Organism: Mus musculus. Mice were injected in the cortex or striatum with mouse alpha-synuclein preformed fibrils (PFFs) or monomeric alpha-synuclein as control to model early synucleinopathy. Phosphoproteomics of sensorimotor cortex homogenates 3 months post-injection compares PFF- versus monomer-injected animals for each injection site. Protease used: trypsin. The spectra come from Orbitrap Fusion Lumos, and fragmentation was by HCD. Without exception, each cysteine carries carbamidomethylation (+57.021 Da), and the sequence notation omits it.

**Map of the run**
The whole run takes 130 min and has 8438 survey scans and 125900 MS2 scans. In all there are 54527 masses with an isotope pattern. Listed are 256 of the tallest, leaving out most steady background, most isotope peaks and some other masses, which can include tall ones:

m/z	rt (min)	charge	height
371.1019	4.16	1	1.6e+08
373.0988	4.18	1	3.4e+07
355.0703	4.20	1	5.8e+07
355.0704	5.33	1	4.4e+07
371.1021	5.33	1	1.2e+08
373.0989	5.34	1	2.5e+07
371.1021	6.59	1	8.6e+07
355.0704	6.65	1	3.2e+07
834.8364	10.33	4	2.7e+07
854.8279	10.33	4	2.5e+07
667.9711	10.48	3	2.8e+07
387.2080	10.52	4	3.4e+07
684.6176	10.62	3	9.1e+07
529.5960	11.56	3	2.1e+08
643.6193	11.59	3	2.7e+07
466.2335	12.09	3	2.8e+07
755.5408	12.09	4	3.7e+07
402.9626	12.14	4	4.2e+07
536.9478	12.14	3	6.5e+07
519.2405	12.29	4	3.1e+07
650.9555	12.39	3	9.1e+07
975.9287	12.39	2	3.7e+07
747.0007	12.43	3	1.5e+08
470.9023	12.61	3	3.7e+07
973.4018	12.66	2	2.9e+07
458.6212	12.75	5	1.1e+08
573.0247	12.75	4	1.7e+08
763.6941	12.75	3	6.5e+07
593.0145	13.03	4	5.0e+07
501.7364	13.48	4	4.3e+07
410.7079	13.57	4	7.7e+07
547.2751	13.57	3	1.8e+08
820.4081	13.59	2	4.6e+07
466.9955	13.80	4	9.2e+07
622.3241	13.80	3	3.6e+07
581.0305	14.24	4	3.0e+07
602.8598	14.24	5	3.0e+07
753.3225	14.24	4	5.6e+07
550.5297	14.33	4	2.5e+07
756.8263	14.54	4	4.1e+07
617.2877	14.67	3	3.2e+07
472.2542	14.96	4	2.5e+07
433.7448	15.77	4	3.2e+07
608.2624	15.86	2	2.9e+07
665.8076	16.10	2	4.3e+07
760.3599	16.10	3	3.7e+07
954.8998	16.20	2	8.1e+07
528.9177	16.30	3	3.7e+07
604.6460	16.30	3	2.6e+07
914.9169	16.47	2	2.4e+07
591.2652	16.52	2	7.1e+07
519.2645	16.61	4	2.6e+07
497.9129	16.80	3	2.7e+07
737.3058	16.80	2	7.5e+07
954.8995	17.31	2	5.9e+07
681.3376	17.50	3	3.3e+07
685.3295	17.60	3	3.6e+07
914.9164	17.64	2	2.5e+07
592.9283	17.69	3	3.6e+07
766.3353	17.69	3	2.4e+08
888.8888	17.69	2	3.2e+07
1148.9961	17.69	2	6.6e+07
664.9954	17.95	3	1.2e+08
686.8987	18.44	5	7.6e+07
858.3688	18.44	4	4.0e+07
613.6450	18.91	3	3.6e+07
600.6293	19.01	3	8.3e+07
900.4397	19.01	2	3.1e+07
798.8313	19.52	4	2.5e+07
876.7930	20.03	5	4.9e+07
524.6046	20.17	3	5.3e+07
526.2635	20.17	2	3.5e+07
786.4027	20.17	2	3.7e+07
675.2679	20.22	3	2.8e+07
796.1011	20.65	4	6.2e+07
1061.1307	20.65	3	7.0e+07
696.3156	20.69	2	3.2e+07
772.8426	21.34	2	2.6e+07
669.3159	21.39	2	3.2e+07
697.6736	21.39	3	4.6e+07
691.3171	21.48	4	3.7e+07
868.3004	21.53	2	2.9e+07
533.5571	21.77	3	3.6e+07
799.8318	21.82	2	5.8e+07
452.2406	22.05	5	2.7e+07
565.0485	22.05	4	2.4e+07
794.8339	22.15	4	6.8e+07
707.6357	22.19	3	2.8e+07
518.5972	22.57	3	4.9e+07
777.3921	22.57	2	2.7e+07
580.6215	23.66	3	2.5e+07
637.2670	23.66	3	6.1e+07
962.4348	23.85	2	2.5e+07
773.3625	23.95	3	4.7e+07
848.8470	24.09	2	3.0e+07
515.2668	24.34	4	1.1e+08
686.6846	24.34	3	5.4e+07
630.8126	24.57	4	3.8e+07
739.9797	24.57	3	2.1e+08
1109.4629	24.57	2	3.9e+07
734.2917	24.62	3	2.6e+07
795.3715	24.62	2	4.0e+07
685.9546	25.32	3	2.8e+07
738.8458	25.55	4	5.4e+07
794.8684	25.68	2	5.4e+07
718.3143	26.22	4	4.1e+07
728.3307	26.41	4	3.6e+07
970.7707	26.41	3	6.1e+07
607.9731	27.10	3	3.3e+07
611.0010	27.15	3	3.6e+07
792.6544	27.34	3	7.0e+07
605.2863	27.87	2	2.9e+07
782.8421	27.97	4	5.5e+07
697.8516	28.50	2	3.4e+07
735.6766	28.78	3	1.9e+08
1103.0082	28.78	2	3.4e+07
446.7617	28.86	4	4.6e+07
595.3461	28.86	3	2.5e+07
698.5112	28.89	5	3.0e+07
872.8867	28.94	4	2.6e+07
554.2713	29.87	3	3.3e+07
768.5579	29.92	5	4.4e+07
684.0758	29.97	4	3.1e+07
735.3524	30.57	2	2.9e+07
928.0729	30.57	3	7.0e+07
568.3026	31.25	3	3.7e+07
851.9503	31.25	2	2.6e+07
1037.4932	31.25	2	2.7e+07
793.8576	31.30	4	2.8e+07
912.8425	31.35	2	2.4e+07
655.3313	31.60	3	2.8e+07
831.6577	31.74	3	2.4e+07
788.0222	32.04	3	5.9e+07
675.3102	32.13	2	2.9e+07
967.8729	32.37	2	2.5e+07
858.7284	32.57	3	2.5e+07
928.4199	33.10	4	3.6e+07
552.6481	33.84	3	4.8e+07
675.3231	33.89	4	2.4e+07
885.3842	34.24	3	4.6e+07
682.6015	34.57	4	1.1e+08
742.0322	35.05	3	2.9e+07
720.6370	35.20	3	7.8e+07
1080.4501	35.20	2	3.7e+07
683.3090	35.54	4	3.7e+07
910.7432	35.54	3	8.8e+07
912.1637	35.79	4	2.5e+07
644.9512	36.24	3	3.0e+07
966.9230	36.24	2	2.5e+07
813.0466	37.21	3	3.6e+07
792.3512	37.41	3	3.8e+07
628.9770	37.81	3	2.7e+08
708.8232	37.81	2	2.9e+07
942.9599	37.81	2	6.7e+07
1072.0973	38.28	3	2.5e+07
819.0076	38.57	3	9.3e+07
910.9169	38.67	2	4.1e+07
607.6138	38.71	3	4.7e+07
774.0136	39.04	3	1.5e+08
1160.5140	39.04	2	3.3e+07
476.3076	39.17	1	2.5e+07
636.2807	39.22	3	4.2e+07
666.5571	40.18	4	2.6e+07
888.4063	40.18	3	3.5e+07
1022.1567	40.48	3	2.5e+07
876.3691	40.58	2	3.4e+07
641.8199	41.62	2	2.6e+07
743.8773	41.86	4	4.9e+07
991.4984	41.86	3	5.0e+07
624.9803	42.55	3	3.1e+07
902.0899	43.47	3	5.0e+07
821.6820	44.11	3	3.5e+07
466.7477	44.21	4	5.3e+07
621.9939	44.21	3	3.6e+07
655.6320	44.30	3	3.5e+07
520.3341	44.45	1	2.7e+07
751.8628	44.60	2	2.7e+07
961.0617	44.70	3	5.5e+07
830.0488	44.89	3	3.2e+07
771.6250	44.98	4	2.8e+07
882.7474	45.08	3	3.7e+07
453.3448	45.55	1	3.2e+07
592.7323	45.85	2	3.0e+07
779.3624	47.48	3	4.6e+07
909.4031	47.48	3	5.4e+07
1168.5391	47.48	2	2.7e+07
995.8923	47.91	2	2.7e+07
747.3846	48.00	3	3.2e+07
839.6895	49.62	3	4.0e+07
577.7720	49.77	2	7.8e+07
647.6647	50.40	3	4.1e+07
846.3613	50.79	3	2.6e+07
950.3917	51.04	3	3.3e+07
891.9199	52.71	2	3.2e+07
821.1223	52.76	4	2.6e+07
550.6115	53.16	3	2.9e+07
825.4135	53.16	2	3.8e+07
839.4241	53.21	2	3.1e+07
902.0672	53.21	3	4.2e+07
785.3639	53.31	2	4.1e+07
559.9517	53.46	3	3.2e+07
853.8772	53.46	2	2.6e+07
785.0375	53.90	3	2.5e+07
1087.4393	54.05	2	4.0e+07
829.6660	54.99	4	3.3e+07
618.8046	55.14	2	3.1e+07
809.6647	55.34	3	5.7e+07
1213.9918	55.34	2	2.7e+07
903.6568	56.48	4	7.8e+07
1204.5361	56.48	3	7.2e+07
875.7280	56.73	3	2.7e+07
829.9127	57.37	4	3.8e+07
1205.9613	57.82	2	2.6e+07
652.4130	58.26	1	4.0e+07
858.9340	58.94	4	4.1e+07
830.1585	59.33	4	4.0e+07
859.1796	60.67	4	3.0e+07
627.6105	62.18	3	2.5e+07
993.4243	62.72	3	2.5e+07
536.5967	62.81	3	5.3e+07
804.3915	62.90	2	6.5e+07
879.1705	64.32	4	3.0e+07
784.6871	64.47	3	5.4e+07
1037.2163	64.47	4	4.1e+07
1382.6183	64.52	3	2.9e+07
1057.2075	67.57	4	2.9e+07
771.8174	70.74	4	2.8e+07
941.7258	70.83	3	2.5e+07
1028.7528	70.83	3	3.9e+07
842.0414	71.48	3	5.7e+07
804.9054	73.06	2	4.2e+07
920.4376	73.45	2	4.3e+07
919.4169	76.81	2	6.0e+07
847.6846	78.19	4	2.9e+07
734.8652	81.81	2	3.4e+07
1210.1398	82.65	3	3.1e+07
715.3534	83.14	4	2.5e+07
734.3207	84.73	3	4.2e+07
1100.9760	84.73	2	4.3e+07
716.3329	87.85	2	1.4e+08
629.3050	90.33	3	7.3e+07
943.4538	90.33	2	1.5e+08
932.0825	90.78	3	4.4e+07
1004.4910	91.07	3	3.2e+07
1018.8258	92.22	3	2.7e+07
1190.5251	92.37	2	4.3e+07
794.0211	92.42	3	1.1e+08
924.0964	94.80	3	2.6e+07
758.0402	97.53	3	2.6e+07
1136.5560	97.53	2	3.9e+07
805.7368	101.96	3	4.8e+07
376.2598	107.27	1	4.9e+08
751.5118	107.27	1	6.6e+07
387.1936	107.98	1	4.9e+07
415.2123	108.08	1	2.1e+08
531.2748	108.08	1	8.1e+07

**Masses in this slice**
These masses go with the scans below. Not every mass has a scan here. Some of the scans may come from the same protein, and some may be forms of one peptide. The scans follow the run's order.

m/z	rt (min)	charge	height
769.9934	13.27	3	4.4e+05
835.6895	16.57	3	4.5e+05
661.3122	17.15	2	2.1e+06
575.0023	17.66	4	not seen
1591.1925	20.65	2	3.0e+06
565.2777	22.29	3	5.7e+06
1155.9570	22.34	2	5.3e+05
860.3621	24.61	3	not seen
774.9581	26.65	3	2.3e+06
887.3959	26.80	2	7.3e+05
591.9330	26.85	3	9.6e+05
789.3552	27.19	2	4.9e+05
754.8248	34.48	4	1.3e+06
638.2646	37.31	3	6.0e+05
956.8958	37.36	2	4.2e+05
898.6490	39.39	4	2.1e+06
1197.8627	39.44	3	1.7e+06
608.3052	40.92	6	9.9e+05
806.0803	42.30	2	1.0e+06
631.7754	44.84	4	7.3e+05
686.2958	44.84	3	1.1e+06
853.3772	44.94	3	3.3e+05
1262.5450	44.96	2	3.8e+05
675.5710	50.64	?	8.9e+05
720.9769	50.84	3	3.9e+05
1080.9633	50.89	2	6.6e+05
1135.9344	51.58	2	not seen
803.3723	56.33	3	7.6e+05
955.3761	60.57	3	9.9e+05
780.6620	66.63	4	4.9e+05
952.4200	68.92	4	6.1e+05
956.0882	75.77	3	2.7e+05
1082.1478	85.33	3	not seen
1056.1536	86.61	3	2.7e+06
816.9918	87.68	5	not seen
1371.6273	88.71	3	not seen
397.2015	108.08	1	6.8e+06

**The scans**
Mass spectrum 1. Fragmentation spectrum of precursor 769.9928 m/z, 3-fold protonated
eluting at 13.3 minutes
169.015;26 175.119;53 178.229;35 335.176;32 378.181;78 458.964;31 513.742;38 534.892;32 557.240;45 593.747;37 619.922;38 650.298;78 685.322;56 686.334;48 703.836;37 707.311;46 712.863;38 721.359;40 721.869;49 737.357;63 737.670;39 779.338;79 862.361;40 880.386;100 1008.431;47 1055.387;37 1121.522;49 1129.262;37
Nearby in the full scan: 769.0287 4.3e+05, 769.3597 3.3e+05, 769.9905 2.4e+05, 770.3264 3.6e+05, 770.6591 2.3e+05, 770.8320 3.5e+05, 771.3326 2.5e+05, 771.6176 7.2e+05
Annotation: y8 880.386, y7 779.338, y3 378.181, y6 650.298, b6-H3PO4 685.322, y10 1121.522, y9 1008.431, b5-H3PO4 557.240, y8-H2O 862.361
Candidates: {"RSS(ph)EDKQEM(ox)LQTEGSQCAK": "45%", "RS(ph)SEDKQEM(ox)LQTEGSQCAK": "45%"}
Positional isomers that this scan does not fully resolve.
Source protein: V-type proton ATPase subunit H (Atp6v1h, Q8BVE3)

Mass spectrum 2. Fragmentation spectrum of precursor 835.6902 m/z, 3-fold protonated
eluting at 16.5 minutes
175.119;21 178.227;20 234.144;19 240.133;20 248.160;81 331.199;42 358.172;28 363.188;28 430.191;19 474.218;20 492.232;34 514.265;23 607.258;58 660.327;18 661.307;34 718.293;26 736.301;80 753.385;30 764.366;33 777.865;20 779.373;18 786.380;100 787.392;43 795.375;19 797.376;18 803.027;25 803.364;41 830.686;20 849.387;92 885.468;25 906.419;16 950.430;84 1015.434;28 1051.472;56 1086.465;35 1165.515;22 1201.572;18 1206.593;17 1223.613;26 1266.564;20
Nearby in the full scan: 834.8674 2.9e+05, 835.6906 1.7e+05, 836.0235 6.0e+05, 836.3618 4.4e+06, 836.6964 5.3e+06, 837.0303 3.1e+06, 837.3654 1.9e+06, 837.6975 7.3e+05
Annotation: y3 331.199, precursor-H3PO4³⁺+i 803.364, b12-H3PO4 1086.465, y12²⁺ 661.307, b11-H3PO4 1015.434, b15-H2O²⁺ 718.293, y12-H3PO4 1223.613, y8 885.468, precursor-H3PO4³⁺ 803.027, b2-H2O 240.133, b4 430.191, y2 234.144, y6 660.327
Candidates: {"KEGDGS(ph)ATTDAAPATS(ph)PKAEEPSK": "25%", "KEGDGSATT(ph)DAAPATS(ph)PKAEEPSK": "15%", "KEGDGS(ph)ATTDAAPAT(ph)SPKAEEPSK": "15%", "KEGDGSAT(ph)TDAAPATS(ph)PKAEEPSK": "15%"}
Positional isomers that this scan does not fully resolve.
Source protein: Neuromodulin (Gap43, P06837), if the peptide is right

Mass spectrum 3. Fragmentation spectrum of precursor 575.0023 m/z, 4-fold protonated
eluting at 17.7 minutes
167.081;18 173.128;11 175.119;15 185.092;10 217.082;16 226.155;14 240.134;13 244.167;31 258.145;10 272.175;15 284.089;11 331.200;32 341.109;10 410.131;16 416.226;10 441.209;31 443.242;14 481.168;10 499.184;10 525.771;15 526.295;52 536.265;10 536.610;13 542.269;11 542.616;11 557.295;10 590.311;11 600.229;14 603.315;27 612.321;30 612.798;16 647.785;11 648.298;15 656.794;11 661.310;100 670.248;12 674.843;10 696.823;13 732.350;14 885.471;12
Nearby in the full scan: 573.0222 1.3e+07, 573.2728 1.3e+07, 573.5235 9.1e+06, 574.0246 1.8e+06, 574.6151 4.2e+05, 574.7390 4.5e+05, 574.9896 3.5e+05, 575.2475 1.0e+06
Annotation: y12²⁺ 661.310, y3 331.200, y12³⁺ 441.209, y12-H3PO4²⁺ 612.321, PS-H2O internal 167.081, TD internal 217.082, y8²⁺ 443.242, PK internal 226.155, y14²⁺ 732.350, b7-H2O 600.229, y13²⁺ 696.823, AAP internal 240.134, y8 885.471, b3-H2O 284.089, b6-H2O 499.184, b4-H2O 341.109, PS internal 185.092
Candidates: {"EGDGSATTDAAPATS(ph)PKAEEPSK": "50%", "EGDGSATTDAAPAT(ph)SPKAEEPSK": "10%"}
Positional isomers that this scan does not fully resolve.
Source protein: Neuromodulin (Gap43, P06837), if the peptide is right

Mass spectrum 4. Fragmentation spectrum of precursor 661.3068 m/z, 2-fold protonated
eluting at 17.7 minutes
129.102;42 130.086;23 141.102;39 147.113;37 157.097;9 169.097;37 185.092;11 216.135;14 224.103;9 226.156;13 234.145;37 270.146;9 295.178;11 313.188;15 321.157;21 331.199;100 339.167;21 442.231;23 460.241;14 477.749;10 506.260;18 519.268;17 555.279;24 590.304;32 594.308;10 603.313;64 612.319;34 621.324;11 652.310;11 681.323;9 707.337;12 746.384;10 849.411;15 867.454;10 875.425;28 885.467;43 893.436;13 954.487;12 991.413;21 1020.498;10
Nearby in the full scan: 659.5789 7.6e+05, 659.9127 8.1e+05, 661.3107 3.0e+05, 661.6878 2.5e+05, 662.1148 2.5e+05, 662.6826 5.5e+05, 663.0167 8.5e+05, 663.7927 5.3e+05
Annotation: y3 331.199, y8 885.467, y1-H2O 129.102, a2 141.102, y2 234.145, y1 147.113, b2 169.097, precursor-H3PO4²⁺ 612.319, PKAEE internal 555.279, y4-H2O 442.231, y1-NH3 130.086, b4-H3PO4 339.167, b9 991.413, y3-H2O 313.188, y4 460.241, y2-H2O 216.135, b9-H3PO4 893.436, PK internal 226.156, y9-H3PO4 954.487, PS internal 185.092, y9-H3PO4²⁺ 477.749, y8-H2O 867.454, b3 270.146, PS-CO internal 157.097
Candidates: {"PATS(ph)PKAEEPSK": "99%"}
Source protein: Neuromodulin (Gap43, P06837)

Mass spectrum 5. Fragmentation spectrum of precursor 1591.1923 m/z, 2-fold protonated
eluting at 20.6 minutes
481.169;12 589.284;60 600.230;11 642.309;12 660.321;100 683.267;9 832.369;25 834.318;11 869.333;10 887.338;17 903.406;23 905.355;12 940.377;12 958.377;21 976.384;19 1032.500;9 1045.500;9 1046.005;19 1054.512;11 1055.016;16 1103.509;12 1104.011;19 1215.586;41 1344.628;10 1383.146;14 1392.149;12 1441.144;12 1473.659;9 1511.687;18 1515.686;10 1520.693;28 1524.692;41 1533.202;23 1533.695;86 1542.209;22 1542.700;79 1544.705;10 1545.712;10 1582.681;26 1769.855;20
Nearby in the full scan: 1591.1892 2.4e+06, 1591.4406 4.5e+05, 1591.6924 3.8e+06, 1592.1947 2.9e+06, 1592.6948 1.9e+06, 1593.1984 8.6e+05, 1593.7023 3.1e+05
Annotation: y6 660.321, precursor-H3PO4²⁺+i 1542.700, y5 589.284, y12 1215.586, precursor-NH3²⁺ 1582.681, y8 832.369, y9 903.406, precursor-H3PO4²⁺ 1542.209, b11-H2O 958.377, y17 1769.855, y21²⁺+i 1104.011, b11 976.384, b10-H2O 887.338, y21-H3PO4²⁺+i 1055.016, y21²⁺ 1103.509, y6-H2O 642.309, b10 905.355, y21-H3PO4²⁺ 1054.512, b7-H2O 600.230, b9 834.318, y15+i 1545.712, y13 1344.628, y15 1544.705, y14 1473.659
Candidates: {"EGDGSATTDAAPATS(ph)PKAEEPSKAGDAPSEEK": "80%", "EGDGSATTDAAPAT(ph)SPKAEEPSKAGDAPSEEK": "10%"}
Positional isomers that this scan does not fully resolve.
Source protein: Neuromodulin (Gap43, P06837)

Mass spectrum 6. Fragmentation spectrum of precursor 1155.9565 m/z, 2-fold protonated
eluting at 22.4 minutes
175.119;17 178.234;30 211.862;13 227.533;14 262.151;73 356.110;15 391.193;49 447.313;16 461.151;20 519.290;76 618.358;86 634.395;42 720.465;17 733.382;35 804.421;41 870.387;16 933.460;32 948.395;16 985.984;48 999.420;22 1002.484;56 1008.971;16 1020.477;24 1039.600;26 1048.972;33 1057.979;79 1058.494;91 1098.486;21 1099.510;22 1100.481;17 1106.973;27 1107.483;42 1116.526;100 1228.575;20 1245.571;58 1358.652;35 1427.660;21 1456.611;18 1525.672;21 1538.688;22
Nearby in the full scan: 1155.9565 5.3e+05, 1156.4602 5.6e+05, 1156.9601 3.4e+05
Annotation: y10-H3PO4 1116.526, y5 618.358, y4 519.290, y2 262.151, y11-H3PO4 1245.571, y9-H3PO4 1002.484, y3 391.193, precursor-H3PO4²⁺+i 1107.483, y7 804.421, y6 733.382, y12-H3PO4 1358.652, y8 933.460, precursor-H3PO4²⁺ 1106.973, b9-H3PO4 999.420, y13-H3PO4 1525.672, SEED internal 461.151, y12 1456.611, y1 175.119, b8-H3PO4 870.387
Candidates: {"VSEEDQS(ph)LENS(ph)EADVKESR": "65%", "VS(ph)EEDQSLENS(ph)EADVKESR": "35%"}
Positional isomers that this scan does not fully resolve.
Source protein: ATP-binding cassette sub-family A member 2 (Abca2, P41234)

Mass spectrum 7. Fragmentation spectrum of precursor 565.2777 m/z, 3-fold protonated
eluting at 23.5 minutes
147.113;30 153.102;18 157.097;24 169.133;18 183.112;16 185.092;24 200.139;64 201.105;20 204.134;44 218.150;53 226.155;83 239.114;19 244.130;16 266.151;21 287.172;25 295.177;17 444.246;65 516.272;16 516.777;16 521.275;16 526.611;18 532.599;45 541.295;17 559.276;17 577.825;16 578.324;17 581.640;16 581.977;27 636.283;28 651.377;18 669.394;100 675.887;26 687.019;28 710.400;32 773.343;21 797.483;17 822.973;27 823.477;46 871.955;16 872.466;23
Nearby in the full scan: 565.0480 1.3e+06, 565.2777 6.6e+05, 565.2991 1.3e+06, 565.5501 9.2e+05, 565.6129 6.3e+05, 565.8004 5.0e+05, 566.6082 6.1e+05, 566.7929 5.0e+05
Annotation: y2 204.134, y1 147.113, y6 636.283, y7 773.343, precursor-H2O³⁺ 559.276
Candidates: {"GTQKS(ph)IIIHTSEDGK": "65%", "GT(ph)QKSIIIHTSEDGK": "25%"}
Positional isomers that this scan does not fully resolve.
Source protein: Cannabinoid receptor 1 (Cnr1, P47746)

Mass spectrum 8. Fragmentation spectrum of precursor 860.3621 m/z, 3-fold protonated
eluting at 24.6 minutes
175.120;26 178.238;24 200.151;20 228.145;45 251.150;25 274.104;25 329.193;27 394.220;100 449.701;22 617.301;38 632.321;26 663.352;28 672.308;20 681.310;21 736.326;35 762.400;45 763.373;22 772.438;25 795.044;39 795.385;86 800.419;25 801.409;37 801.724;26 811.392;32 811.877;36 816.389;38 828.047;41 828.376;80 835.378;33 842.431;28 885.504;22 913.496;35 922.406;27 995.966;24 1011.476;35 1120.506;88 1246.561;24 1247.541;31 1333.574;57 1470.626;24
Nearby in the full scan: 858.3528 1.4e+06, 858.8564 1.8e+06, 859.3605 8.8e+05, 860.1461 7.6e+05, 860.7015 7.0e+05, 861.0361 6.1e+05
Annotation: b4-H3PO4 394.220, y12 1120.506, y15-H3PO4 1333.574, b2 228.145, y7 617.301, b9-H3PO4 913.496, b9 1011.476, y9 835.378, b7-H3PO4 663.352, y3 329.193, y10 922.406, y1 175.120, HL internal 251.150, b8-H3PO4 800.419, y16-H3PO4 1470.626, y14-H3PO4 1246.561, b8²⁺ 449.701, b13-H3PO4²⁺ 681.310, a2 200.151
Candidates: {"RAPS(ph)PTAHLHSGS(ph)PTSSMGSGSPGR": "85%"}
Source protein: RIMS binding protein 2 (Rimbp2, A0A5F8MPV6)

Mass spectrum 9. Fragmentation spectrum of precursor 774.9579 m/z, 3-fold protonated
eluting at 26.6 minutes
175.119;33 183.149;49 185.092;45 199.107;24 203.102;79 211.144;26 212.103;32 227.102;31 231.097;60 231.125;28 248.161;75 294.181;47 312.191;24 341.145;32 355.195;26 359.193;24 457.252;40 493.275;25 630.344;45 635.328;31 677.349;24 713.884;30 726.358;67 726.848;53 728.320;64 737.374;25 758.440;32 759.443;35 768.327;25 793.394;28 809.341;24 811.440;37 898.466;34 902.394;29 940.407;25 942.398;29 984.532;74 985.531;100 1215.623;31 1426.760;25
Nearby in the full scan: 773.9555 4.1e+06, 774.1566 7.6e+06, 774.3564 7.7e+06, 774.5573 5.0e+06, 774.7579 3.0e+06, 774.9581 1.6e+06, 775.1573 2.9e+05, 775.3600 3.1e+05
Annotation: y1 175.119, y5 635.328, y7 793.394
Candidates: {"ACSAGEDPNGSDSS(ph)DSAFQNAR": "25%", "ACSAGEDPNGSDS(ph)SDSAFQNAR": "20%", "ACSAGEDPNGS(ph)DSSDSAFQNAR": "5%"}
Positional isomers that this scan does not fully resolve.
Source protein: Prickle-like protein 2 (Prickle2, Q80Y24), if the peptide is right

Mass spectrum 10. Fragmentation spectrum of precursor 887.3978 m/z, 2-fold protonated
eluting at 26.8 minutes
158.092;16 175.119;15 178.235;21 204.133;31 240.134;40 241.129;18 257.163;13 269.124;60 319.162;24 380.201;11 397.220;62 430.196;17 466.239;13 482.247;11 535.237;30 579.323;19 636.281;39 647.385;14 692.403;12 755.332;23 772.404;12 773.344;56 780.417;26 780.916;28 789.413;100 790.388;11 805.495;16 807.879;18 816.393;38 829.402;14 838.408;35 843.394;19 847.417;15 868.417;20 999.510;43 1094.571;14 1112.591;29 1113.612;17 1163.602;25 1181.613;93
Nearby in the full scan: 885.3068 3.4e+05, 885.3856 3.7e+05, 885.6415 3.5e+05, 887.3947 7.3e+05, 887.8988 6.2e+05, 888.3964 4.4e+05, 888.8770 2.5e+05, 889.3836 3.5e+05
Annotation: y11-H3PO4 1181.613, b4-H3PO4 397.220, b3-H3PO4 269.124, y7 773.344, y9 999.510, y6 636.281, precursor-H3PO4²⁺ 838.408, y2 204.133, y5 535.237, y10 1112.591, y3 319.162, y7-H2O 755.332, y8-H2O 868.417, y4-H2O 430.196, y10-H2O 1094.571, QK internal 257.163, b7-H3PO4 790.388
Candidates: {"GT(ph)QKS(ph)IIIHTSEDGK": "99%"}
Source protein: Cannabinoid receptor 1 (Cnr1, P47746)

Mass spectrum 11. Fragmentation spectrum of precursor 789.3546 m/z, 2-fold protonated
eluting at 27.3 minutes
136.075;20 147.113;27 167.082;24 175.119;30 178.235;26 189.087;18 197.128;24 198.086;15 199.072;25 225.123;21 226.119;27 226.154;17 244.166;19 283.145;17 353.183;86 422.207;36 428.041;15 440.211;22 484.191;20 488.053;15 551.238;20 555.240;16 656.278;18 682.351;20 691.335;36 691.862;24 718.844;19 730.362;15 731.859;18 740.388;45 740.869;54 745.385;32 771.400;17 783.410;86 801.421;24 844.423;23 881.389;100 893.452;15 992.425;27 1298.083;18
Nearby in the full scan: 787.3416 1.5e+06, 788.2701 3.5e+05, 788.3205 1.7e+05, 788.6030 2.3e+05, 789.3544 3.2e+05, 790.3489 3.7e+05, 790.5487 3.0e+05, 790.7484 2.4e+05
Annotation: y8 881.389, b3 353.183, y8-H3PO4 783.410, b4-H2O 422.207, QP internal 226.119, y9-NH3 992.425, a2 197.128, b4 440.211, b2 225.123, y4 484.191, y6 656.278
Candidates: {"(pyro)-QLQSEQPQTAAARS(ph)": "85%"}
Source protein: V-type proton ATPase subunit H (Atp6v1h, Q8BVE3)

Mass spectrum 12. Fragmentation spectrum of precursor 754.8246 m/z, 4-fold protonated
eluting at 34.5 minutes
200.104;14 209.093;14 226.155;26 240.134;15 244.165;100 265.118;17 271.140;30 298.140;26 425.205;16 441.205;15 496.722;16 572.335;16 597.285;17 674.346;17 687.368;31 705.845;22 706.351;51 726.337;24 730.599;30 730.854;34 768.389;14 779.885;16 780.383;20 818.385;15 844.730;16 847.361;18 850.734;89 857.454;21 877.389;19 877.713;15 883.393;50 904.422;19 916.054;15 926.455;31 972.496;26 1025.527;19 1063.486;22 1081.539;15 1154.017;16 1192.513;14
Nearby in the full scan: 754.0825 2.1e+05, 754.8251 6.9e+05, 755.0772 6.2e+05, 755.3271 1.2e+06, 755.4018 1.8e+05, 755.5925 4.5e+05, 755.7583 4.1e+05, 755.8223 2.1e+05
Annotation: y2 244.165, y6 687.368, b3 271.140, y9 972.496, y2-H2O 226.155, y14²⁺+i 780.383, y5 572.335, y14²⁺ 779.885, y24³⁺ 916.054
Candidates: {"AAQPPT(ph)ETAES(ph)SQAEEEKDAVDEAKPK": "15%", "AAQPPTET(ph)AES(ph)SQAEEEKDAVDEAKPK": "10%", "AAQPPTETAES(ph)S(ph)QAEEEKDAVDEAKPK": "10%", "AAQPPT(ph)ETAESS(ph)QAEEEKDAVDEAKPK": "10%"}
Positional isomers that this scan does not fully resolve.
Source protein: Neuromodulin (Gap43, P06837), if the peptide is right

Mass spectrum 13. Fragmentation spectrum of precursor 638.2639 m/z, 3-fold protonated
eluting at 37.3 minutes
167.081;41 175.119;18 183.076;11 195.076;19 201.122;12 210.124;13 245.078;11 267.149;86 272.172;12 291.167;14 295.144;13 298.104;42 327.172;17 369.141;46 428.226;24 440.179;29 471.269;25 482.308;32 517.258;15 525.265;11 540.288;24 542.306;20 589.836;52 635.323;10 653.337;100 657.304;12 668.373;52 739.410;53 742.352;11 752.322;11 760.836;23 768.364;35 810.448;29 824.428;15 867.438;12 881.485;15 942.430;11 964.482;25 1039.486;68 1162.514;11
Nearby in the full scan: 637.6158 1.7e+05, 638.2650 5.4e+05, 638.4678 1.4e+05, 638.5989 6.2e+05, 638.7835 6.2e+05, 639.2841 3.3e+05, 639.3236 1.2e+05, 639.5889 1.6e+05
Annotation: y6 653.337, a2 267.149, y7 768.364, y9 964.482, y4 428.226, y14-H3PO4²⁺ 760.836, y6²⁺ 327.172, y10-H3PO4²⁺ 517.258, y3 291.167, b2 295.144, y8 867.438, y6-H2O 635.323
Candidates: {"FFDENES(ph)PVDPQHGSK": "99%"}
Source protein: Protein GOLM2 (Golm2, Q6P2L7)

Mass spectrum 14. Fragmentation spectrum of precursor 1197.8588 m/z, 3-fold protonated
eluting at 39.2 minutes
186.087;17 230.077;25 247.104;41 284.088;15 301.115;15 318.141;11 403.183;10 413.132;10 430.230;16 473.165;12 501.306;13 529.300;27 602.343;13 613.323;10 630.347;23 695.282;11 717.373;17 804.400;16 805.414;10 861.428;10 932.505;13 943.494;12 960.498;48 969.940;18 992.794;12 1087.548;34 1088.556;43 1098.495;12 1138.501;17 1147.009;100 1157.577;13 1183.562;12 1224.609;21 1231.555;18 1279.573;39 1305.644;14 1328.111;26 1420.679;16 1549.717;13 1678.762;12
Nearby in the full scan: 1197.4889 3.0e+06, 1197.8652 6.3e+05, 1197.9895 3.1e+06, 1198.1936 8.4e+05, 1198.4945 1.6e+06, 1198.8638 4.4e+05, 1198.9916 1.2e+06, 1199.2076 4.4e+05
Annotation: y22²⁺ 1147.009, y12+i 1088.556, y25²⁺ 1279.573, y12 1087.548, y26²⁺ 1328.111, y13 1224.609, y19²⁺ 969.940, y22-NH3²⁺ 1138.501, y10 943.494, y21²⁺ 1098.495, PPCPQD internal 695.282
Candidates: {"GTPSGT(ph)PATSPPPAPPCPQDDCVHGSAAQASATAPR": "20%", "GTPSGTPATS(ph)PPPAPPCPQDDCVHGSAAQASATAPR": "15%", "GT(ph)PSGTPATSPPPAPPCPQDDCVHGSAAQASATAPR": "15%", "GTPS(ph)GTPATSPPPAPPCPQDDCVHGSAAQASATAPR": "5%"}
Positional isomers that this scan does not fully resolve.
Source protein: Hamartin (Tsc1, Q9EP53), if the peptide is right

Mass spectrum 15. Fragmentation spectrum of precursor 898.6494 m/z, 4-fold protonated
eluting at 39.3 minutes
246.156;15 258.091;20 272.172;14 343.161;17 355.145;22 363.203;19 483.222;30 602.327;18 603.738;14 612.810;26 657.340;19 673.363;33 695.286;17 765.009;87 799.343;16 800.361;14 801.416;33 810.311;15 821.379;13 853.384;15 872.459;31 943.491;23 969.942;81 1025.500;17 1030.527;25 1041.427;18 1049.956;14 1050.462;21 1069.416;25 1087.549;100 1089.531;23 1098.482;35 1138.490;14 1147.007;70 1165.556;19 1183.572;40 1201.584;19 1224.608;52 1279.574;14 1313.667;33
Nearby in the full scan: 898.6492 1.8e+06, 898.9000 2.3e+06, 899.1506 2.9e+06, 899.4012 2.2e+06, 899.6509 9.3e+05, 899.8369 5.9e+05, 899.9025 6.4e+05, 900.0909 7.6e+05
Annotation: y12 1087.549, y22³⁺ 765.009, y19²⁺ 969.942, y22²⁺ 1147.007, y13 1224.608, y21²⁺ 1098.482, y7 673.363, y8 801.416, y9 872.459, b6-H2O 483.222, y13²⁺ 612.810, y11 1030.527, y10 943.491, PPC internal 355.145, y20²⁺+i 1050.462, PC internal 258.091, b14-H3PO4 1201.584, PPPA internal 363.203, y6 602.327, PPCPQD internal 695.286, b4 343.161, y25³⁺ 853.384, y25²⁺ 1279.574, y20²⁺ 1049.956, y2 272.172, y22-NH3²⁺ 1138.490
Candidates: {"GTPSGTPATS(ph)PPPAPPCPQDDCVHGSAAQASATAPR": "40%", "GTPSGT(ph)PATSPPPAPPCPQDDCVHGSAAQASATAPR": "25%", "GT(ph)PSGTPATSPPPAPPCPQDDCVHGSAAQASATAPR": "10%", "GTPSGTPAT(ph)SPPPAPPCPQDDCVHGSAAQASATAPR": "5%"}
Positional isomers that this scan does not fully resolve.
Source protein: Hamartin (Tsc1, Q9EP53)

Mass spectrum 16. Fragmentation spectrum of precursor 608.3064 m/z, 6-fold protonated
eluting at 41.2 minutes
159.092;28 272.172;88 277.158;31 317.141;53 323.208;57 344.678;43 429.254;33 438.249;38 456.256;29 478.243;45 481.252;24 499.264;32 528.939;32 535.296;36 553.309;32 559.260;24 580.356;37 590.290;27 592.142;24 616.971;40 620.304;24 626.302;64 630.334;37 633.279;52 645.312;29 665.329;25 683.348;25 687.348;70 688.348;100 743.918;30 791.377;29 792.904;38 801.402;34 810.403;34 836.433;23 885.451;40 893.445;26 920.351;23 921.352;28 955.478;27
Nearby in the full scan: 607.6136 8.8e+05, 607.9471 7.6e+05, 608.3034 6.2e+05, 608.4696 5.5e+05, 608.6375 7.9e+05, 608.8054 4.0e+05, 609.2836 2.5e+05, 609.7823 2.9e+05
Annotation: y2 272.172, b17³⁺ 626.302, PPK internal 323.208, y5²⁺ 317.141, y5 633.279, y8²⁺ 478.243, b9 885.451, y4-H3PO4 438.249, y15²⁺ 792.904, y5-H3PO4 535.296, b15²⁺ 810.403, b15-H2O²⁺ 801.402, y8-H3PO4²⁺ 429.254, b5 499.264, y15³⁺ 528.939, y15-H3PO4²⁺ 743.918, imm(W) 159.092, y8 955.478, b7-H2O 665.329, b7 683.348, b5-H2O 481.252, y16²⁺ 836.433
Candidates: {"ARPSSPSTTWHRPASPCPSPGPGHALPPKPPS(ph)PR": "90%"}
Source protein: MAP7 domain-containing protein 1 (Map7d1, A2AJI0)

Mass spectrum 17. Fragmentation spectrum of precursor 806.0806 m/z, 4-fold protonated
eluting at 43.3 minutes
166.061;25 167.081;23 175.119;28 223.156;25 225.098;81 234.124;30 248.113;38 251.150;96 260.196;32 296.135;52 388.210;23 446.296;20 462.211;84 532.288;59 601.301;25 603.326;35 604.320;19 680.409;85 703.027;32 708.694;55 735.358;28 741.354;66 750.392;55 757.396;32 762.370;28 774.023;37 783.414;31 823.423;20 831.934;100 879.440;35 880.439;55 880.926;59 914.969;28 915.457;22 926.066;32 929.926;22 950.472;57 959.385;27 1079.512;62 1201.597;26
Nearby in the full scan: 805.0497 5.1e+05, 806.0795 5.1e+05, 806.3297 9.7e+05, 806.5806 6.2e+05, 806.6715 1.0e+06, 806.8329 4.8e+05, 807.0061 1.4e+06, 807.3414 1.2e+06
Annotation: b2 251.150, y9 1079.512, y4 532.288, y8 950.472, y6 750.392, y5 603.326, y7 879.440, y1 175.119, a2 223.156, b3 388.210
Candidates: {"LHHYDERSDGES(ph)DS(ph)PEKEAEFAPYPR": "35%", "LHHYDERS(ph)DGESDS(ph)PEKEAEFAPYPR": "30%", "LHHYDERS(ph)DGES(ph)DSPEKEAEFAPYPR": "10%", "LHHY(ph)DERSDGESDS(ph)PEKEAEFAPYPR": "10%"}
Positional isomers that this scan does not fully resolve.
Source protein: Amyloid-beta A4 precursor protein-binding family A member 1 (Apba1, B2RUJ5)

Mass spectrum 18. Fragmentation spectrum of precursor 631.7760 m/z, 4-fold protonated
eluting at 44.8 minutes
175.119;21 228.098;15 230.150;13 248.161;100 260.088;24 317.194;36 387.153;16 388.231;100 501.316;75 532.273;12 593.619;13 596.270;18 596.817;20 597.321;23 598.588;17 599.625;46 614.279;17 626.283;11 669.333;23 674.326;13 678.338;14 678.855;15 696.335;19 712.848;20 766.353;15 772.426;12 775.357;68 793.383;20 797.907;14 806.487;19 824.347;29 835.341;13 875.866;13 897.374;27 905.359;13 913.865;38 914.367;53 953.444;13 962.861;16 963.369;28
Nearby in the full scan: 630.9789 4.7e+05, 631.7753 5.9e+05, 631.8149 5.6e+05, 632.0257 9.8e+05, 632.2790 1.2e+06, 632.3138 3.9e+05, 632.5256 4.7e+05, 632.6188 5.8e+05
Annotation: y4 388.231, y5 501.316, b18-H3PO4²⁺+i 914.367, b18-H3PO4²⁺ 913.865, y3 317.194, b18²⁺+i 963.369, y1 175.119, b18²⁺ 962.861, b3-H3PO4 228.098, y8 772.426
Candidates: {"SAS(ph)TESGFHNHTDTAEGDVLAAAR": "25%", "S(ph)ASTESGFHNHTDTAEGDVLAAAR": "25%", "SASTES(ph)GFHNHTDTAEGDVLAAAR": "15%", "SASTESGFHNHTDT(ph)AEGDVLAAAR": "10%"}
Positional isomers that this scan does not fully resolve.
Source protein: Amyloid-beta A4 precursor protein-binding family A member 1 (Apba1, B2RUJ5), if the peptide is right

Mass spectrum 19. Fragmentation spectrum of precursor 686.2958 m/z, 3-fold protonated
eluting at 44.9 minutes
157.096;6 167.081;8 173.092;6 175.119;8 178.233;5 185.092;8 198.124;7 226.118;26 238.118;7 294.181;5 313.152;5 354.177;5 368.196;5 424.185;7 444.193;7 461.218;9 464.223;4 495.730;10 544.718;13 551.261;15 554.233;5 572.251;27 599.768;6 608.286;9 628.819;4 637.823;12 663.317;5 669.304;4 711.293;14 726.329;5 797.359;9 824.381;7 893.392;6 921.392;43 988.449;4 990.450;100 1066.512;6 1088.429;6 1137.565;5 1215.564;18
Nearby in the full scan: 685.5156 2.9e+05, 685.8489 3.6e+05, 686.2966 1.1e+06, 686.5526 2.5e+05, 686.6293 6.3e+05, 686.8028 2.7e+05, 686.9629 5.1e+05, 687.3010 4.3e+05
Annotation: y9-H3PO4 990.450, PSAGMQ internal 572.251, QP internal 226.118, y11-H3PO4 1215.564, y5 551.261, y6 711.293, y9²⁺ 544.718, y9-H3PO4²⁺ 495.730, y11-H3PO4²⁺ 608.286, y1 175.119, PS internal 185.092, PS-H2O internal 167.081, y7 824.381, PSAGM internal 444.193, QP-CO internal 198.124, y8-H3PO4 893.392, b11 1066.512, b2 173.092, PS-CO internal 157.096, y9 1088.429, b8-H2O 726.329, PSAG internal 313.152, QPQ internal 354.177, y4 464.223
Candidates: {"TAPSAGMQPQPS(ph)LCSSAMR": "99%"}
Source protein: calcium/calmodulin-dependent protein kinase (Camk2g, A0A2I3BQP6)

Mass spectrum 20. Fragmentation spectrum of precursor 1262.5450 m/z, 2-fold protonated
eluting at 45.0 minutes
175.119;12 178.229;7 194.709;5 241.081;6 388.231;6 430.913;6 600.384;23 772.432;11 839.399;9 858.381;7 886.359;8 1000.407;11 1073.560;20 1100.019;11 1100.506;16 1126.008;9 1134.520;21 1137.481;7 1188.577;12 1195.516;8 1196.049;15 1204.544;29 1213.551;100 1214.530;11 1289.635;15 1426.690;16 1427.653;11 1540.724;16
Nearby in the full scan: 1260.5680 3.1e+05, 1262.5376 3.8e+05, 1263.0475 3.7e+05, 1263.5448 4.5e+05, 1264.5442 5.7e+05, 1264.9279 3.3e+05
Annotation: precursor-H3PO4²⁺ 1213.551, y6 600.384, y22-H3PO4²⁺ 1134.520, y11 1073.560, y15 1540.724, y14 1426.690, y13 1289.635, y12 1188.577, y1 175.119, y21²⁺ 1100.019, b10-H3PO4 1000.407, y8 772.432, y16²⁺ 839.399, b11-H3PO4 1137.481, y4 388.231
Candidates: {"SAS(ph)TESGFHNHTDTAEGDVLAAAR": "50%", "SASTES(ph)GFHNHTDTAEGDVLAAAR": "25%", "SAST(ph)ESGFHNHTDTAEGDVLAAAR": "20%"}
Positional isomers that this scan does not fully resolve.
Source protein: Amyloid-beta A4 precursor protein-binding family A member 1 (Apba1, B2RUJ5)

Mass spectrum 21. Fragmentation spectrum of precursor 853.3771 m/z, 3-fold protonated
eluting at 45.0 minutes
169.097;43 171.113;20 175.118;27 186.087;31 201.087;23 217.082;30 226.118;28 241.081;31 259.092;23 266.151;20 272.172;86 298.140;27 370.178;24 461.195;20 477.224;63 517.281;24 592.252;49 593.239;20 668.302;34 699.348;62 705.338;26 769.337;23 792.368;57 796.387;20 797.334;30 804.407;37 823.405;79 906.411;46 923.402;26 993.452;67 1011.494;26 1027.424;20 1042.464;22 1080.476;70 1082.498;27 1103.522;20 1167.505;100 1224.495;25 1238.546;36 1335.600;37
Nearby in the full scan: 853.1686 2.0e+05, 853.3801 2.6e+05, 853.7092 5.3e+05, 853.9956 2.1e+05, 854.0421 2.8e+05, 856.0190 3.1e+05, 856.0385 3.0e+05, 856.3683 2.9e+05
Annotation: y11 1167.505, y10 1080.476, y9 993.452, y4 477.224, b6-H3PO4 699.348, y7 792.368, y5 592.252, y8 906.411, PA internal 169.097, y13 1335.600, y12 1238.546, y13²⁺ 668.302, QG internal 186.087, b6 797.334, GPA internal 226.118, y1 175.118, y6 705.338, b9-H3PO4 1011.494, a6 769.337
Candidates: {"KMS(ph)LQEPSQGGPASSSNSLDMNGR": "98%"}
Source protein: Calcium/calmodulin-dependent protein kinase kinase 2 (Camkk2, Q8C078)

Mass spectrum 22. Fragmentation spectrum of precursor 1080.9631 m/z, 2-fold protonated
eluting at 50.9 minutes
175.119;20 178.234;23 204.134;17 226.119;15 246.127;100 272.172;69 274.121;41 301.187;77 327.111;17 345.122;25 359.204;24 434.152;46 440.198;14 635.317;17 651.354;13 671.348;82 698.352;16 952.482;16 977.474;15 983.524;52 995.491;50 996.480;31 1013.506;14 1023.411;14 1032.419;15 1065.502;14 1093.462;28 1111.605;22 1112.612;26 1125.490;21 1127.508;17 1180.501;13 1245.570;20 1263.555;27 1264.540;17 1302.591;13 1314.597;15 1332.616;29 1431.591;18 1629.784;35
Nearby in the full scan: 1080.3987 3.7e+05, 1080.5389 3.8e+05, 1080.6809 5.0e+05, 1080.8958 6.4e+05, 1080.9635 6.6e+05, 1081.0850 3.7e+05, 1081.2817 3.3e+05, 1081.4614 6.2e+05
Annotation: a2 246.127, y6 671.348, y2 272.172, y10-H3PO4 995.491, b3 434.152, b2 274.121, y16-H3PO4 1629.784, y13-H3PO4 1332.616, y10 1093.462, CPS internal 345.122, y3 359.204, y1 175.119, CPS-H2O internal 327.111, PQ internal 226.119, y11 1180.501
Candidates: {"CICPSLSYSPASS(ph)PQSSPR": "85%", "CICPSLSYSPAS(ph)SPQSSPR": "10%"}
Positional isomers that this scan does not fully resolve.
Source protein: Calcium/calmodulin-dependent protein kinase kinase 2 (Camkk2, Q8C078)

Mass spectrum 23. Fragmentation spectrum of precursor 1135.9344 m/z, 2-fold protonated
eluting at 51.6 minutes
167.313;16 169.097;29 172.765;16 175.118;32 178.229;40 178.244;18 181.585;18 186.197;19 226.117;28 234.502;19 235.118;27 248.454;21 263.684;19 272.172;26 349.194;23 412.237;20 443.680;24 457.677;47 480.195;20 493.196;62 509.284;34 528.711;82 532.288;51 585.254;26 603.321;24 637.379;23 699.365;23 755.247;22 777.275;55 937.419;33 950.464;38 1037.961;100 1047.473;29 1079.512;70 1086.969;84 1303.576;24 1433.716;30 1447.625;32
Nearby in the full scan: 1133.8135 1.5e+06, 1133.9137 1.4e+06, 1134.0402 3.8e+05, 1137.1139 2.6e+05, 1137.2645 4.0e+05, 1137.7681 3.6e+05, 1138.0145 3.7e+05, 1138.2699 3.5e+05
Annotation: y9 1079.512, y4 532.288, y8 950.464, y1 175.118, y12 1433.716, y2 272.172, y5 603.321
Candidates: {"S(ph)DGES(ph)DSPEKEAEFAPYPR": "45%", "S(ph)DGESDS(ph)PEKEAEFAPYPR": "35%", "SDGES(ph)DS(ph)PEKEAEFAPYPR": "10%"}
Positional isomers that this scan does not fully resolve.
Source protein: Amyloid-beta A4 precursor protein-binding family A member 1 (Apba1, B2RUJ5)

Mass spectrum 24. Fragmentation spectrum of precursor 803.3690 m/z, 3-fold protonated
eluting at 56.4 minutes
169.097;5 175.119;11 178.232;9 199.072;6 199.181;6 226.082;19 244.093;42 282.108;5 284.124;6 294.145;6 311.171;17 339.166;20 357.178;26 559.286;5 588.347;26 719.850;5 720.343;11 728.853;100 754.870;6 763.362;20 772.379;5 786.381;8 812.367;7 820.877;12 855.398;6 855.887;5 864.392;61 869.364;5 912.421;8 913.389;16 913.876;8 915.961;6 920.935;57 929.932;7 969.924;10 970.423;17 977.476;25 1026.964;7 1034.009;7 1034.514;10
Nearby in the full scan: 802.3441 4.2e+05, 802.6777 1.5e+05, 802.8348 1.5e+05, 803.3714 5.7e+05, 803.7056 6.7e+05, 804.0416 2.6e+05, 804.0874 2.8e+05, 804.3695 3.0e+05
Annotation: y12²⁺ 728.853, y15-H3PO4²⁺ 864.392, y16-H3PO4²⁺ 920.935, b2 244.093, b3 357.178, y5 588.347, y17-H3PO4²⁺ 977.476, y13-H3PO4²⁺ 763.362, b3-H2O 339.166, b2-H2O 226.082, y16²⁺+i 970.423, y15²⁺ 913.389, y14-H3PO4²⁺ 820.877, y1 175.119, y12-NH3²⁺ 720.343, y16²⁺ 969.924, y12-H2O²⁺ 719.850
Candidates: {"ENLLLSDS(ph)PPCRENDAIQTR": "90%"}
Source protein: Rho-associated protein kinase 2 (Rock2, P70336)

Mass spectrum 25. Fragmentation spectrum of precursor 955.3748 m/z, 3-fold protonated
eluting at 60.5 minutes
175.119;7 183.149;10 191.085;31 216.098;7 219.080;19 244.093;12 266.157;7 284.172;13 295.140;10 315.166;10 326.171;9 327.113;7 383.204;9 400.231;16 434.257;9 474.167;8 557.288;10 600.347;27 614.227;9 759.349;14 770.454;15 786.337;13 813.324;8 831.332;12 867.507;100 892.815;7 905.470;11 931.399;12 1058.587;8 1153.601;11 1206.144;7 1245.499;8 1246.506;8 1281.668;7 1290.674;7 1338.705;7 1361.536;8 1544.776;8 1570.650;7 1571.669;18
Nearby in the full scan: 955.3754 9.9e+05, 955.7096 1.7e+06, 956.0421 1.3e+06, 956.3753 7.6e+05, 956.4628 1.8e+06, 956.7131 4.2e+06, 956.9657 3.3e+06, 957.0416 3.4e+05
Annotation: a2 191.085, b2 219.080, y6 759.349, y2 284.172, y8 931.399, y4 557.288, PLD internal 326.171, y11-H3PO4+i 1246.506, y11-H3PO4 1245.499, PSCE internal 474.167, y14-H3PO4 1570.650
Candidates: {"SMFPSCEGTAQPLDNS(ph)MGDSDCLHK": "85%"}
Source protein: Cannabinoid receptor 1 (Cnr1, P47746)

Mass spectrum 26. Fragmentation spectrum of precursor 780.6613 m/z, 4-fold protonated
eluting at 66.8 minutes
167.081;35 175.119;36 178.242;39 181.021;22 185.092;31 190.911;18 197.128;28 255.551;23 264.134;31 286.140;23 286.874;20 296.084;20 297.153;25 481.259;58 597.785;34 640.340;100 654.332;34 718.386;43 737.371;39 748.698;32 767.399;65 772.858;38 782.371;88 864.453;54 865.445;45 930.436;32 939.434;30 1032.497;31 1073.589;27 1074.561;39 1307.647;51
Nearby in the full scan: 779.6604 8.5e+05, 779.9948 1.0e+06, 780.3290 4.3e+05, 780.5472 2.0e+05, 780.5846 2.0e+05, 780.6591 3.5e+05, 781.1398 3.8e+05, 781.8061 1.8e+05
Annotation: -
Candidates: unidentified

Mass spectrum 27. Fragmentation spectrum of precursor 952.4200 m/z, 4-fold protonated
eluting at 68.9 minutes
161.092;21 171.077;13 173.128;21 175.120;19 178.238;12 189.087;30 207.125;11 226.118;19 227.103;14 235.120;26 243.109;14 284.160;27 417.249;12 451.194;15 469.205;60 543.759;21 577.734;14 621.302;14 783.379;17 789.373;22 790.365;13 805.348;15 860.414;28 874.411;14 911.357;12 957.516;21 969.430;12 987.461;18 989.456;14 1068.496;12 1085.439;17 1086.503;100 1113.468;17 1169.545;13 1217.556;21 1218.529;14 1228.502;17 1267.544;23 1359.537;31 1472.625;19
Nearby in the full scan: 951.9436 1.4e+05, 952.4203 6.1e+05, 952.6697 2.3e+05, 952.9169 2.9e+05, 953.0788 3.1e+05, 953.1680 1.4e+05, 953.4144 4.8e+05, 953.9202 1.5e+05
Annotation: y4 469.205, y11 1359.537, b2 189.087, b24³⁺ 860.414, b3-H2O 284.160, y22²⁺ 1267.544, a2 161.092, y12 1472.625, y10 1228.502, y9 1113.468, y4-H2O 451.194, y13²⁺ 805.348, y2 243.109, b2-H2O 171.077
Candidates: {"TSLSLDAPHPSS(ph)PNSDNVGQLHIMDYNETHPEHS": "50%", "TSLSLDAPHPS(ph)SPNSDNVGQLHIMDYNETHPEHS": "10%", "TS(ph)LSLDAPHPSSPNSDNVGQLHIMDYNETHPEHS": "10%", "TSLS(ph)LDAPHPSSPNSDNVGQLHIMDYNETHPEHS": "10%"}
Positional isomers that this scan does not fully resolve.
Source protein: Hamartin (Tsc1, Q9EP53), if the peptide is right

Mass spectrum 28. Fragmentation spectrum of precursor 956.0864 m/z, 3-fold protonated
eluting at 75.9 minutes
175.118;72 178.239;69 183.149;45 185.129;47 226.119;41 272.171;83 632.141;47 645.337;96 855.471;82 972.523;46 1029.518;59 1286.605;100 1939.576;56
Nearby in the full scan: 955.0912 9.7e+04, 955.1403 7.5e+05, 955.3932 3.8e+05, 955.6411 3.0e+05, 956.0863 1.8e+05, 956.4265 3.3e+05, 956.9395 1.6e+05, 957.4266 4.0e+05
Annotation: y11 1286.605, y5 645.337, y2 272.171, y7 855.471, y1 175.118, y9 1029.518, b2 185.129
Candidates: {"ALATPSTPPNS(ph)PAQS(ph)PCSSPLPFEPR": "20%", "ALAT(ph)PSTPPNSPAQS(ph)PCSSPLPFEPR": "15%", "ALAT(ph)PSTPPNS(ph)PAQSPCSSPLPFEPR": "10%", "ALATPST(ph)PPNSPAQS(ph)PCSSPLPFEPR": "10%"}
Positional isomers that this scan does not fully resolve.
Source protein: Trafficking protein, kinesin binding 2 (Trak2, Q6P9N8), if the peptide is right

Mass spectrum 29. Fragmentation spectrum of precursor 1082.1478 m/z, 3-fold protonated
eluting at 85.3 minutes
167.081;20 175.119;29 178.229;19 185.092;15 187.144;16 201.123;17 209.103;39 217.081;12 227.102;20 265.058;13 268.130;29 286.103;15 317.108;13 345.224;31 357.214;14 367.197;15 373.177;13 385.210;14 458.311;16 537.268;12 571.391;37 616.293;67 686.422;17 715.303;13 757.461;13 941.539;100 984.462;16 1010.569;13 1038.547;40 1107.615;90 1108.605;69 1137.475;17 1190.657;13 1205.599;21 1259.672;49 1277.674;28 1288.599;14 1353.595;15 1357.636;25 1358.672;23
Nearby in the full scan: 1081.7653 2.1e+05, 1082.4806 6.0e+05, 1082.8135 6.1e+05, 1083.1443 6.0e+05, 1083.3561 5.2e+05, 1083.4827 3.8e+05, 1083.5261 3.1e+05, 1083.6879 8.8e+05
Annotation: y9 941.539, y11-H3PO4 1107.615, y5 571.391, y3 345.224, y1 175.119, y11 1205.599, y6 686.422, y4 458.311, b3-H2O 286.103, PSTV internal 385.210, y7 757.461, b7-H2O 715.303, SND internal 317.108, y10-H3PO4 1010.569, b2 217.081
Candidates: {"DTSSNDINGGVEPTPSTVS(ph)TPS(ph)PSADLLGLR": "20%", "DTSSNDINGGVEPT(ph)PSTVSTPS(ph)PSADLLGLR": "15%", "DTSSNDINGGVEPTPSTVST(ph)PS(ph)PSADLLGLR": "15%", "DTS(ph)SNDINGGVEPTPSTVSTPS(ph)PSADLLGLR": "10%"}
Positional isomers that this scan does not fully resolve.
Source protein: AP-2 complex subunit alpha-1 (Ap2a1, P17426), if the peptide is right

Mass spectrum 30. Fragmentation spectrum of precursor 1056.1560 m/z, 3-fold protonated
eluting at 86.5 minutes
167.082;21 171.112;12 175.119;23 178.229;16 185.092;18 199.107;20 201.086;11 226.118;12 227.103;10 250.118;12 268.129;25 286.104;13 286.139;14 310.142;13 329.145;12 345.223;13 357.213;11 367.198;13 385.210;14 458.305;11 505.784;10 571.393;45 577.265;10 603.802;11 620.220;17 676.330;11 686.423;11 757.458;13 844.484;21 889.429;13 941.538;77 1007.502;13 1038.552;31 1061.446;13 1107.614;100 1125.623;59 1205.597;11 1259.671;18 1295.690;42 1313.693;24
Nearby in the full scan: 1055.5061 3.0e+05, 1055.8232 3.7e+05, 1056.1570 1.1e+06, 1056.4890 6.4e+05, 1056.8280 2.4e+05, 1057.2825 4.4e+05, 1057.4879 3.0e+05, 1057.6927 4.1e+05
Annotation: y11-H2O 1107.614, y9 941.538, y11 1125.623, y5 571.393, y13-H2O 1295.690, y13 1313.693, y1 175.119, PS-H2O internal 167.082, y8 844.484, PT internal 199.107, PS internal 185.092, b6 620.220, IN(deam)G internal 286.139, VSTP internal 385.210, y7 757.458, b3-H2O 286.104, y17²⁺ 889.429, y3 345.223, b11 1061.446, LG internal 171.112, N(deam)GGV internal 329.145, y4 458.305, y6 686.423, EP internal 227.103, y10-H2O²⁺ 505.784
Candidates: {"DTSSNDIN(deam)GGVEPTPS(ph)TVSTPSPSADLLGLR as its M+1 isotope": "60%", "DTSSNDINGGVEPTPSTVSTPS(ph)PSADLLGLR as its M+2 isotope": "25%"}
Source protein: AP-2 complex subunit alpha-1 (Ap2a1, P17426)

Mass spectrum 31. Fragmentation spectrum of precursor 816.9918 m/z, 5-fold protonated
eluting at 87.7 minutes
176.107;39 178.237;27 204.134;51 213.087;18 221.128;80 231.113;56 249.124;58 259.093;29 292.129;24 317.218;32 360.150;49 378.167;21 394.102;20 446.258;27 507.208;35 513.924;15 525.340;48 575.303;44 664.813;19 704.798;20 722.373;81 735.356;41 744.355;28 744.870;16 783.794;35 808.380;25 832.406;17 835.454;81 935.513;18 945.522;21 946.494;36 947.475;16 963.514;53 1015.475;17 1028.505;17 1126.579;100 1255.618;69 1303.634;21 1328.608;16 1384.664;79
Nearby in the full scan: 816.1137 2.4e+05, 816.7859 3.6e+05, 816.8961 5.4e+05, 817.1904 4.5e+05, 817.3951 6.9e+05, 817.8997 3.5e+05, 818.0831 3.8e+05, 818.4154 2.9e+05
Annotation: y5 525.340, b14-H3PO4²⁺ 735.356, b12 1303.634, y12²⁺ 664.813, y9 935.513, b20-H3PO4²⁺ 1028.505, b16-H3PO4²⁺ 832.406, y12 1328.608
Candidates: {"IPQEPRPSPEGDPS(ph)PPPPPTPMSALVPDT(ph)PPDTPPALK as its M+1 isotope": "35%", "IPQEPRPSPEGDPS(ph)PPPPPTPMSALVPDTPPDT(ph)PPALK as its M+1 isotope": "10%", "IPQEPRPS(ph)PEGDPSPPPPPTPMSALVPDT(ph)PPDTPPALK as its M+1 isotope": "5%"}
Positional isomers that this scan does not fully resolve.
Source protein: MAP7 domain-containing protein 1 (Map7d1, A2AJI0), if the peptide is right

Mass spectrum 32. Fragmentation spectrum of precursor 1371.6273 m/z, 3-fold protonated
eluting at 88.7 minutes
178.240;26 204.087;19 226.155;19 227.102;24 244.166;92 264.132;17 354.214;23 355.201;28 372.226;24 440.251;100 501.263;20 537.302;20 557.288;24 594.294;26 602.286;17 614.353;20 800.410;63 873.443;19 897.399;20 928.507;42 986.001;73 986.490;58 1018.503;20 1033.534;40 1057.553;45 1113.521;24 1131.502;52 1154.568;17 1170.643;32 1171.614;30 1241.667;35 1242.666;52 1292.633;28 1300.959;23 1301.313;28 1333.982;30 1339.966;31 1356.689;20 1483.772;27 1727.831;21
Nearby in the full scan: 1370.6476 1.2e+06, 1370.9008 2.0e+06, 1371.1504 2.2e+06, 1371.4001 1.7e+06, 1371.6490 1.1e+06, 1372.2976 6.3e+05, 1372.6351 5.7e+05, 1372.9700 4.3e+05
Annotation: b4-H3PO4 440.251, y2 244.166, y7 800.410, y11+i 1242.666, b10 1131.502, y9 1057.553, y8 928.507, b10-H3PO4 1033.534, y11 1241.667, y10 1170.643, y3-NH3 355.201, y13 1483.772, PE internal 227.102, y3 372.226, y3-H2O 354.214, y4 501.263, y5 614.353, b5-H3PO4 537.302, y2-H2O 226.155
Candidates: {"KLES(ph)PPPSTNPFLEDETT(ph)PEMEELALEKGELEQPK": "55%", "KLES(ph)PPPSTNPFLEDET(ph)TPEMEELALEKGELEQPK": "25%"}
Positional isomers that this scan does not fully resolve.
Source protein: Vacuolar protein sorting-associated protein 53 homolog (Vps53, Q8CCB4)

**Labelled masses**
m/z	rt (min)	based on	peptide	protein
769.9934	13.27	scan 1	RSS(ph)EDKQEM(ox)LQTEGSQCAK (site uncertain)	Atp6v1h
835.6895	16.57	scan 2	KEGDGS(ph)ATTDAAPATS(ph)PKAEEPSK (only a guess)	Gap43, if the peptide is right
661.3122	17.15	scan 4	PATS(ph)PKAEEPSK	Gap43
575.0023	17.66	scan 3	EGDGSATTDAAPATS(ph)PKAEEPSK (only a guess)	Gap43, if the peptide is right
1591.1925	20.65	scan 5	EGDGSATTDAAPATS(ph)PKAEEPSKAGDAPSEEK (site uncertain)	Gap43
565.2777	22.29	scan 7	GTQKS(ph)IIIHTSEDGK (site uncertain)	Cnr1
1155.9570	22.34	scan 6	VSEEDQS(ph)LENS(ph)EADVKESR (site uncertain)	Abca2
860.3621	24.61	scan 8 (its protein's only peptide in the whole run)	RAPS(ph)PTAHLHSGS(ph)PTSSMGSGSPGR	Rimbp2 (rests on one peptide)
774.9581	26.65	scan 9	ACSAGEDPNGSDSS(ph)DSAFQNAR (only a guess)	Prickle2, if the peptide is right
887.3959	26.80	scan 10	GT(ph)QKS(ph)IIIHTSEDGK	Cnr1
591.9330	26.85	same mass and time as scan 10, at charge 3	GT(ph)QKS(ph)IIIHTSEDGK	Cnr1
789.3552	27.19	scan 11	(pyro)-QLQSEQPQTAAARS(ph)	Atp6v1h
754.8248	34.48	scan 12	AAQPPT(ph)ETAES(ph)SQAEEEKDAVDEAKPK (only a guess)	Gap43, if the peptide is right
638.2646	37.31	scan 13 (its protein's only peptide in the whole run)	FFDENES(ph)PVDPQHGSK	Golm2 (rests on one peptide)
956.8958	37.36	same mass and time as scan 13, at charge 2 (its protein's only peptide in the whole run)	FFDENES(ph)PVDPQHGSK	Golm2 (rests on one peptide)
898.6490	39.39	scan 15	GTPSGTPATS(ph)PPPAPPCPQDDCVHGSAAQASATAPR (site uncertain)	Tsc1
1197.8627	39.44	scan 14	GTPSGT(ph)PATSPPPAPPCPQDDCVHGSAAQASATAPR (only a guess)	Tsc1, if the peptide is right
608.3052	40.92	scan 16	ARPSSPSTTWHRPASPCPSPGPGHALPPKPPS(ph)PR	Map7d1
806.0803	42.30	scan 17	LHHYDERSDGES(ph)DS(ph)PEKEAEFAPYPR (site uncertain)	Apba1
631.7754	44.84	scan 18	SAS(ph)TESGFHNHTDTAEGDVLAAAR (only a guess)	Apba1, if the peptide is right
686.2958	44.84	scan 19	TAPSAGMQPQPS(ph)LCSSAMR	Camk2g
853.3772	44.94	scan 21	KMS(ph)LQEPSQGGPASSSNSLDMNGR	Camkk2
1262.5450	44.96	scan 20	SAS(ph)TESGFHNHTDTAEGDVLAAAR (site uncertain)	Apba1
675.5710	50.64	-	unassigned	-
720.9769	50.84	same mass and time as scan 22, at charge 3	CICPSLSYSPASS(ph)PQSSPR (site uncertain)	Camkk2
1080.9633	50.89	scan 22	CICPSLSYSPASS(ph)PQSSPR (site uncertain)	Camkk2
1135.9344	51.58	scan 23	S(ph)DGES(ph)DSPEKEAEFAPYPR (site uncertain)	Apba1
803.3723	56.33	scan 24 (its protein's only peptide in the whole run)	ENLLLSDS(ph)PPCRENDAIQTR	Rock2 (rests on one peptide)
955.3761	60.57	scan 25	SMFPSCEGTAQPLDNS(ph)MGDSDCLHK	Cnr1
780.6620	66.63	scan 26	unassigned	-
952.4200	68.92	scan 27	TSLSLDAPHPSS(ph)PNSDNVGQLHIMDYNETHPEHS (uncertain)	Tsc1, if the peptide is right
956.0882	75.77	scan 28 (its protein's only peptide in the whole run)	ALATPSTPPNS(ph)PAQS(ph)PCSSPLPFEPR (only a guess)	Trak2, if the peptide is right (rests on one peptide)
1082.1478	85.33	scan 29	DTSSNDINGGVEPTPSTVS(ph)TPS(ph)PSADLLGLR (only a guess)	Ap2a1, if the peptide is right
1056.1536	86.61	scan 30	DTSSNDIN(deam)GGVEPTPS(ph)TVSTPSPSADLLGLR as its M+1 isotope (modification uncertain)	Ap2a1
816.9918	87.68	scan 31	IPQEPRPSPEGDPS(ph)PPPPPTPMSALVPDT(ph)PPDTPPALK as its M+1 isotope (only a guess)	Map7d1, if the peptide is right
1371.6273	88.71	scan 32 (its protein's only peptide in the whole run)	KLES(ph)PPPSTNPFLEDETT(ph)PEMEELALEKGELEQPK (site uncertain)	Vps53 (rests on one peptide)
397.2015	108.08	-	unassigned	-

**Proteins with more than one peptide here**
- Scans 1 and 11: 2 peptides of V-type proton ATPase subunit H (Atp6v1h, Q8BVE3). These scans cover residues 57-75 and 470-483 of its 483 residues.
- Scans 4 and 5: 2 peptides of Neuromodulin (Gap43, P06837). These scans cover residues 82-113 of its 227 residues. Scans 2, 3 and 12 may belong here too.
- Scans 7, 10 and 25: 2 peptides of Cannabinoid receptor 1 (Cnr1, P47746). These scans cover residues 313-327 and 411-435 of its 473 residues.
- Scans 17, 20 and 23: 3 peptides of Amyloid-beta A4 precursor protein-binding family A member 1 (Apba1, B2RUJ5). These scans cover residues 82-105 and 239-264 of its 842 residues. Scan 18 may belong here too.
- Scans 21 and 22: 2 peptides of Calcium/calmodulin-dependent protein kinase kinase 2 (Camkk2, Q8C078). These scans cover residues 97-139 of its 588 residues.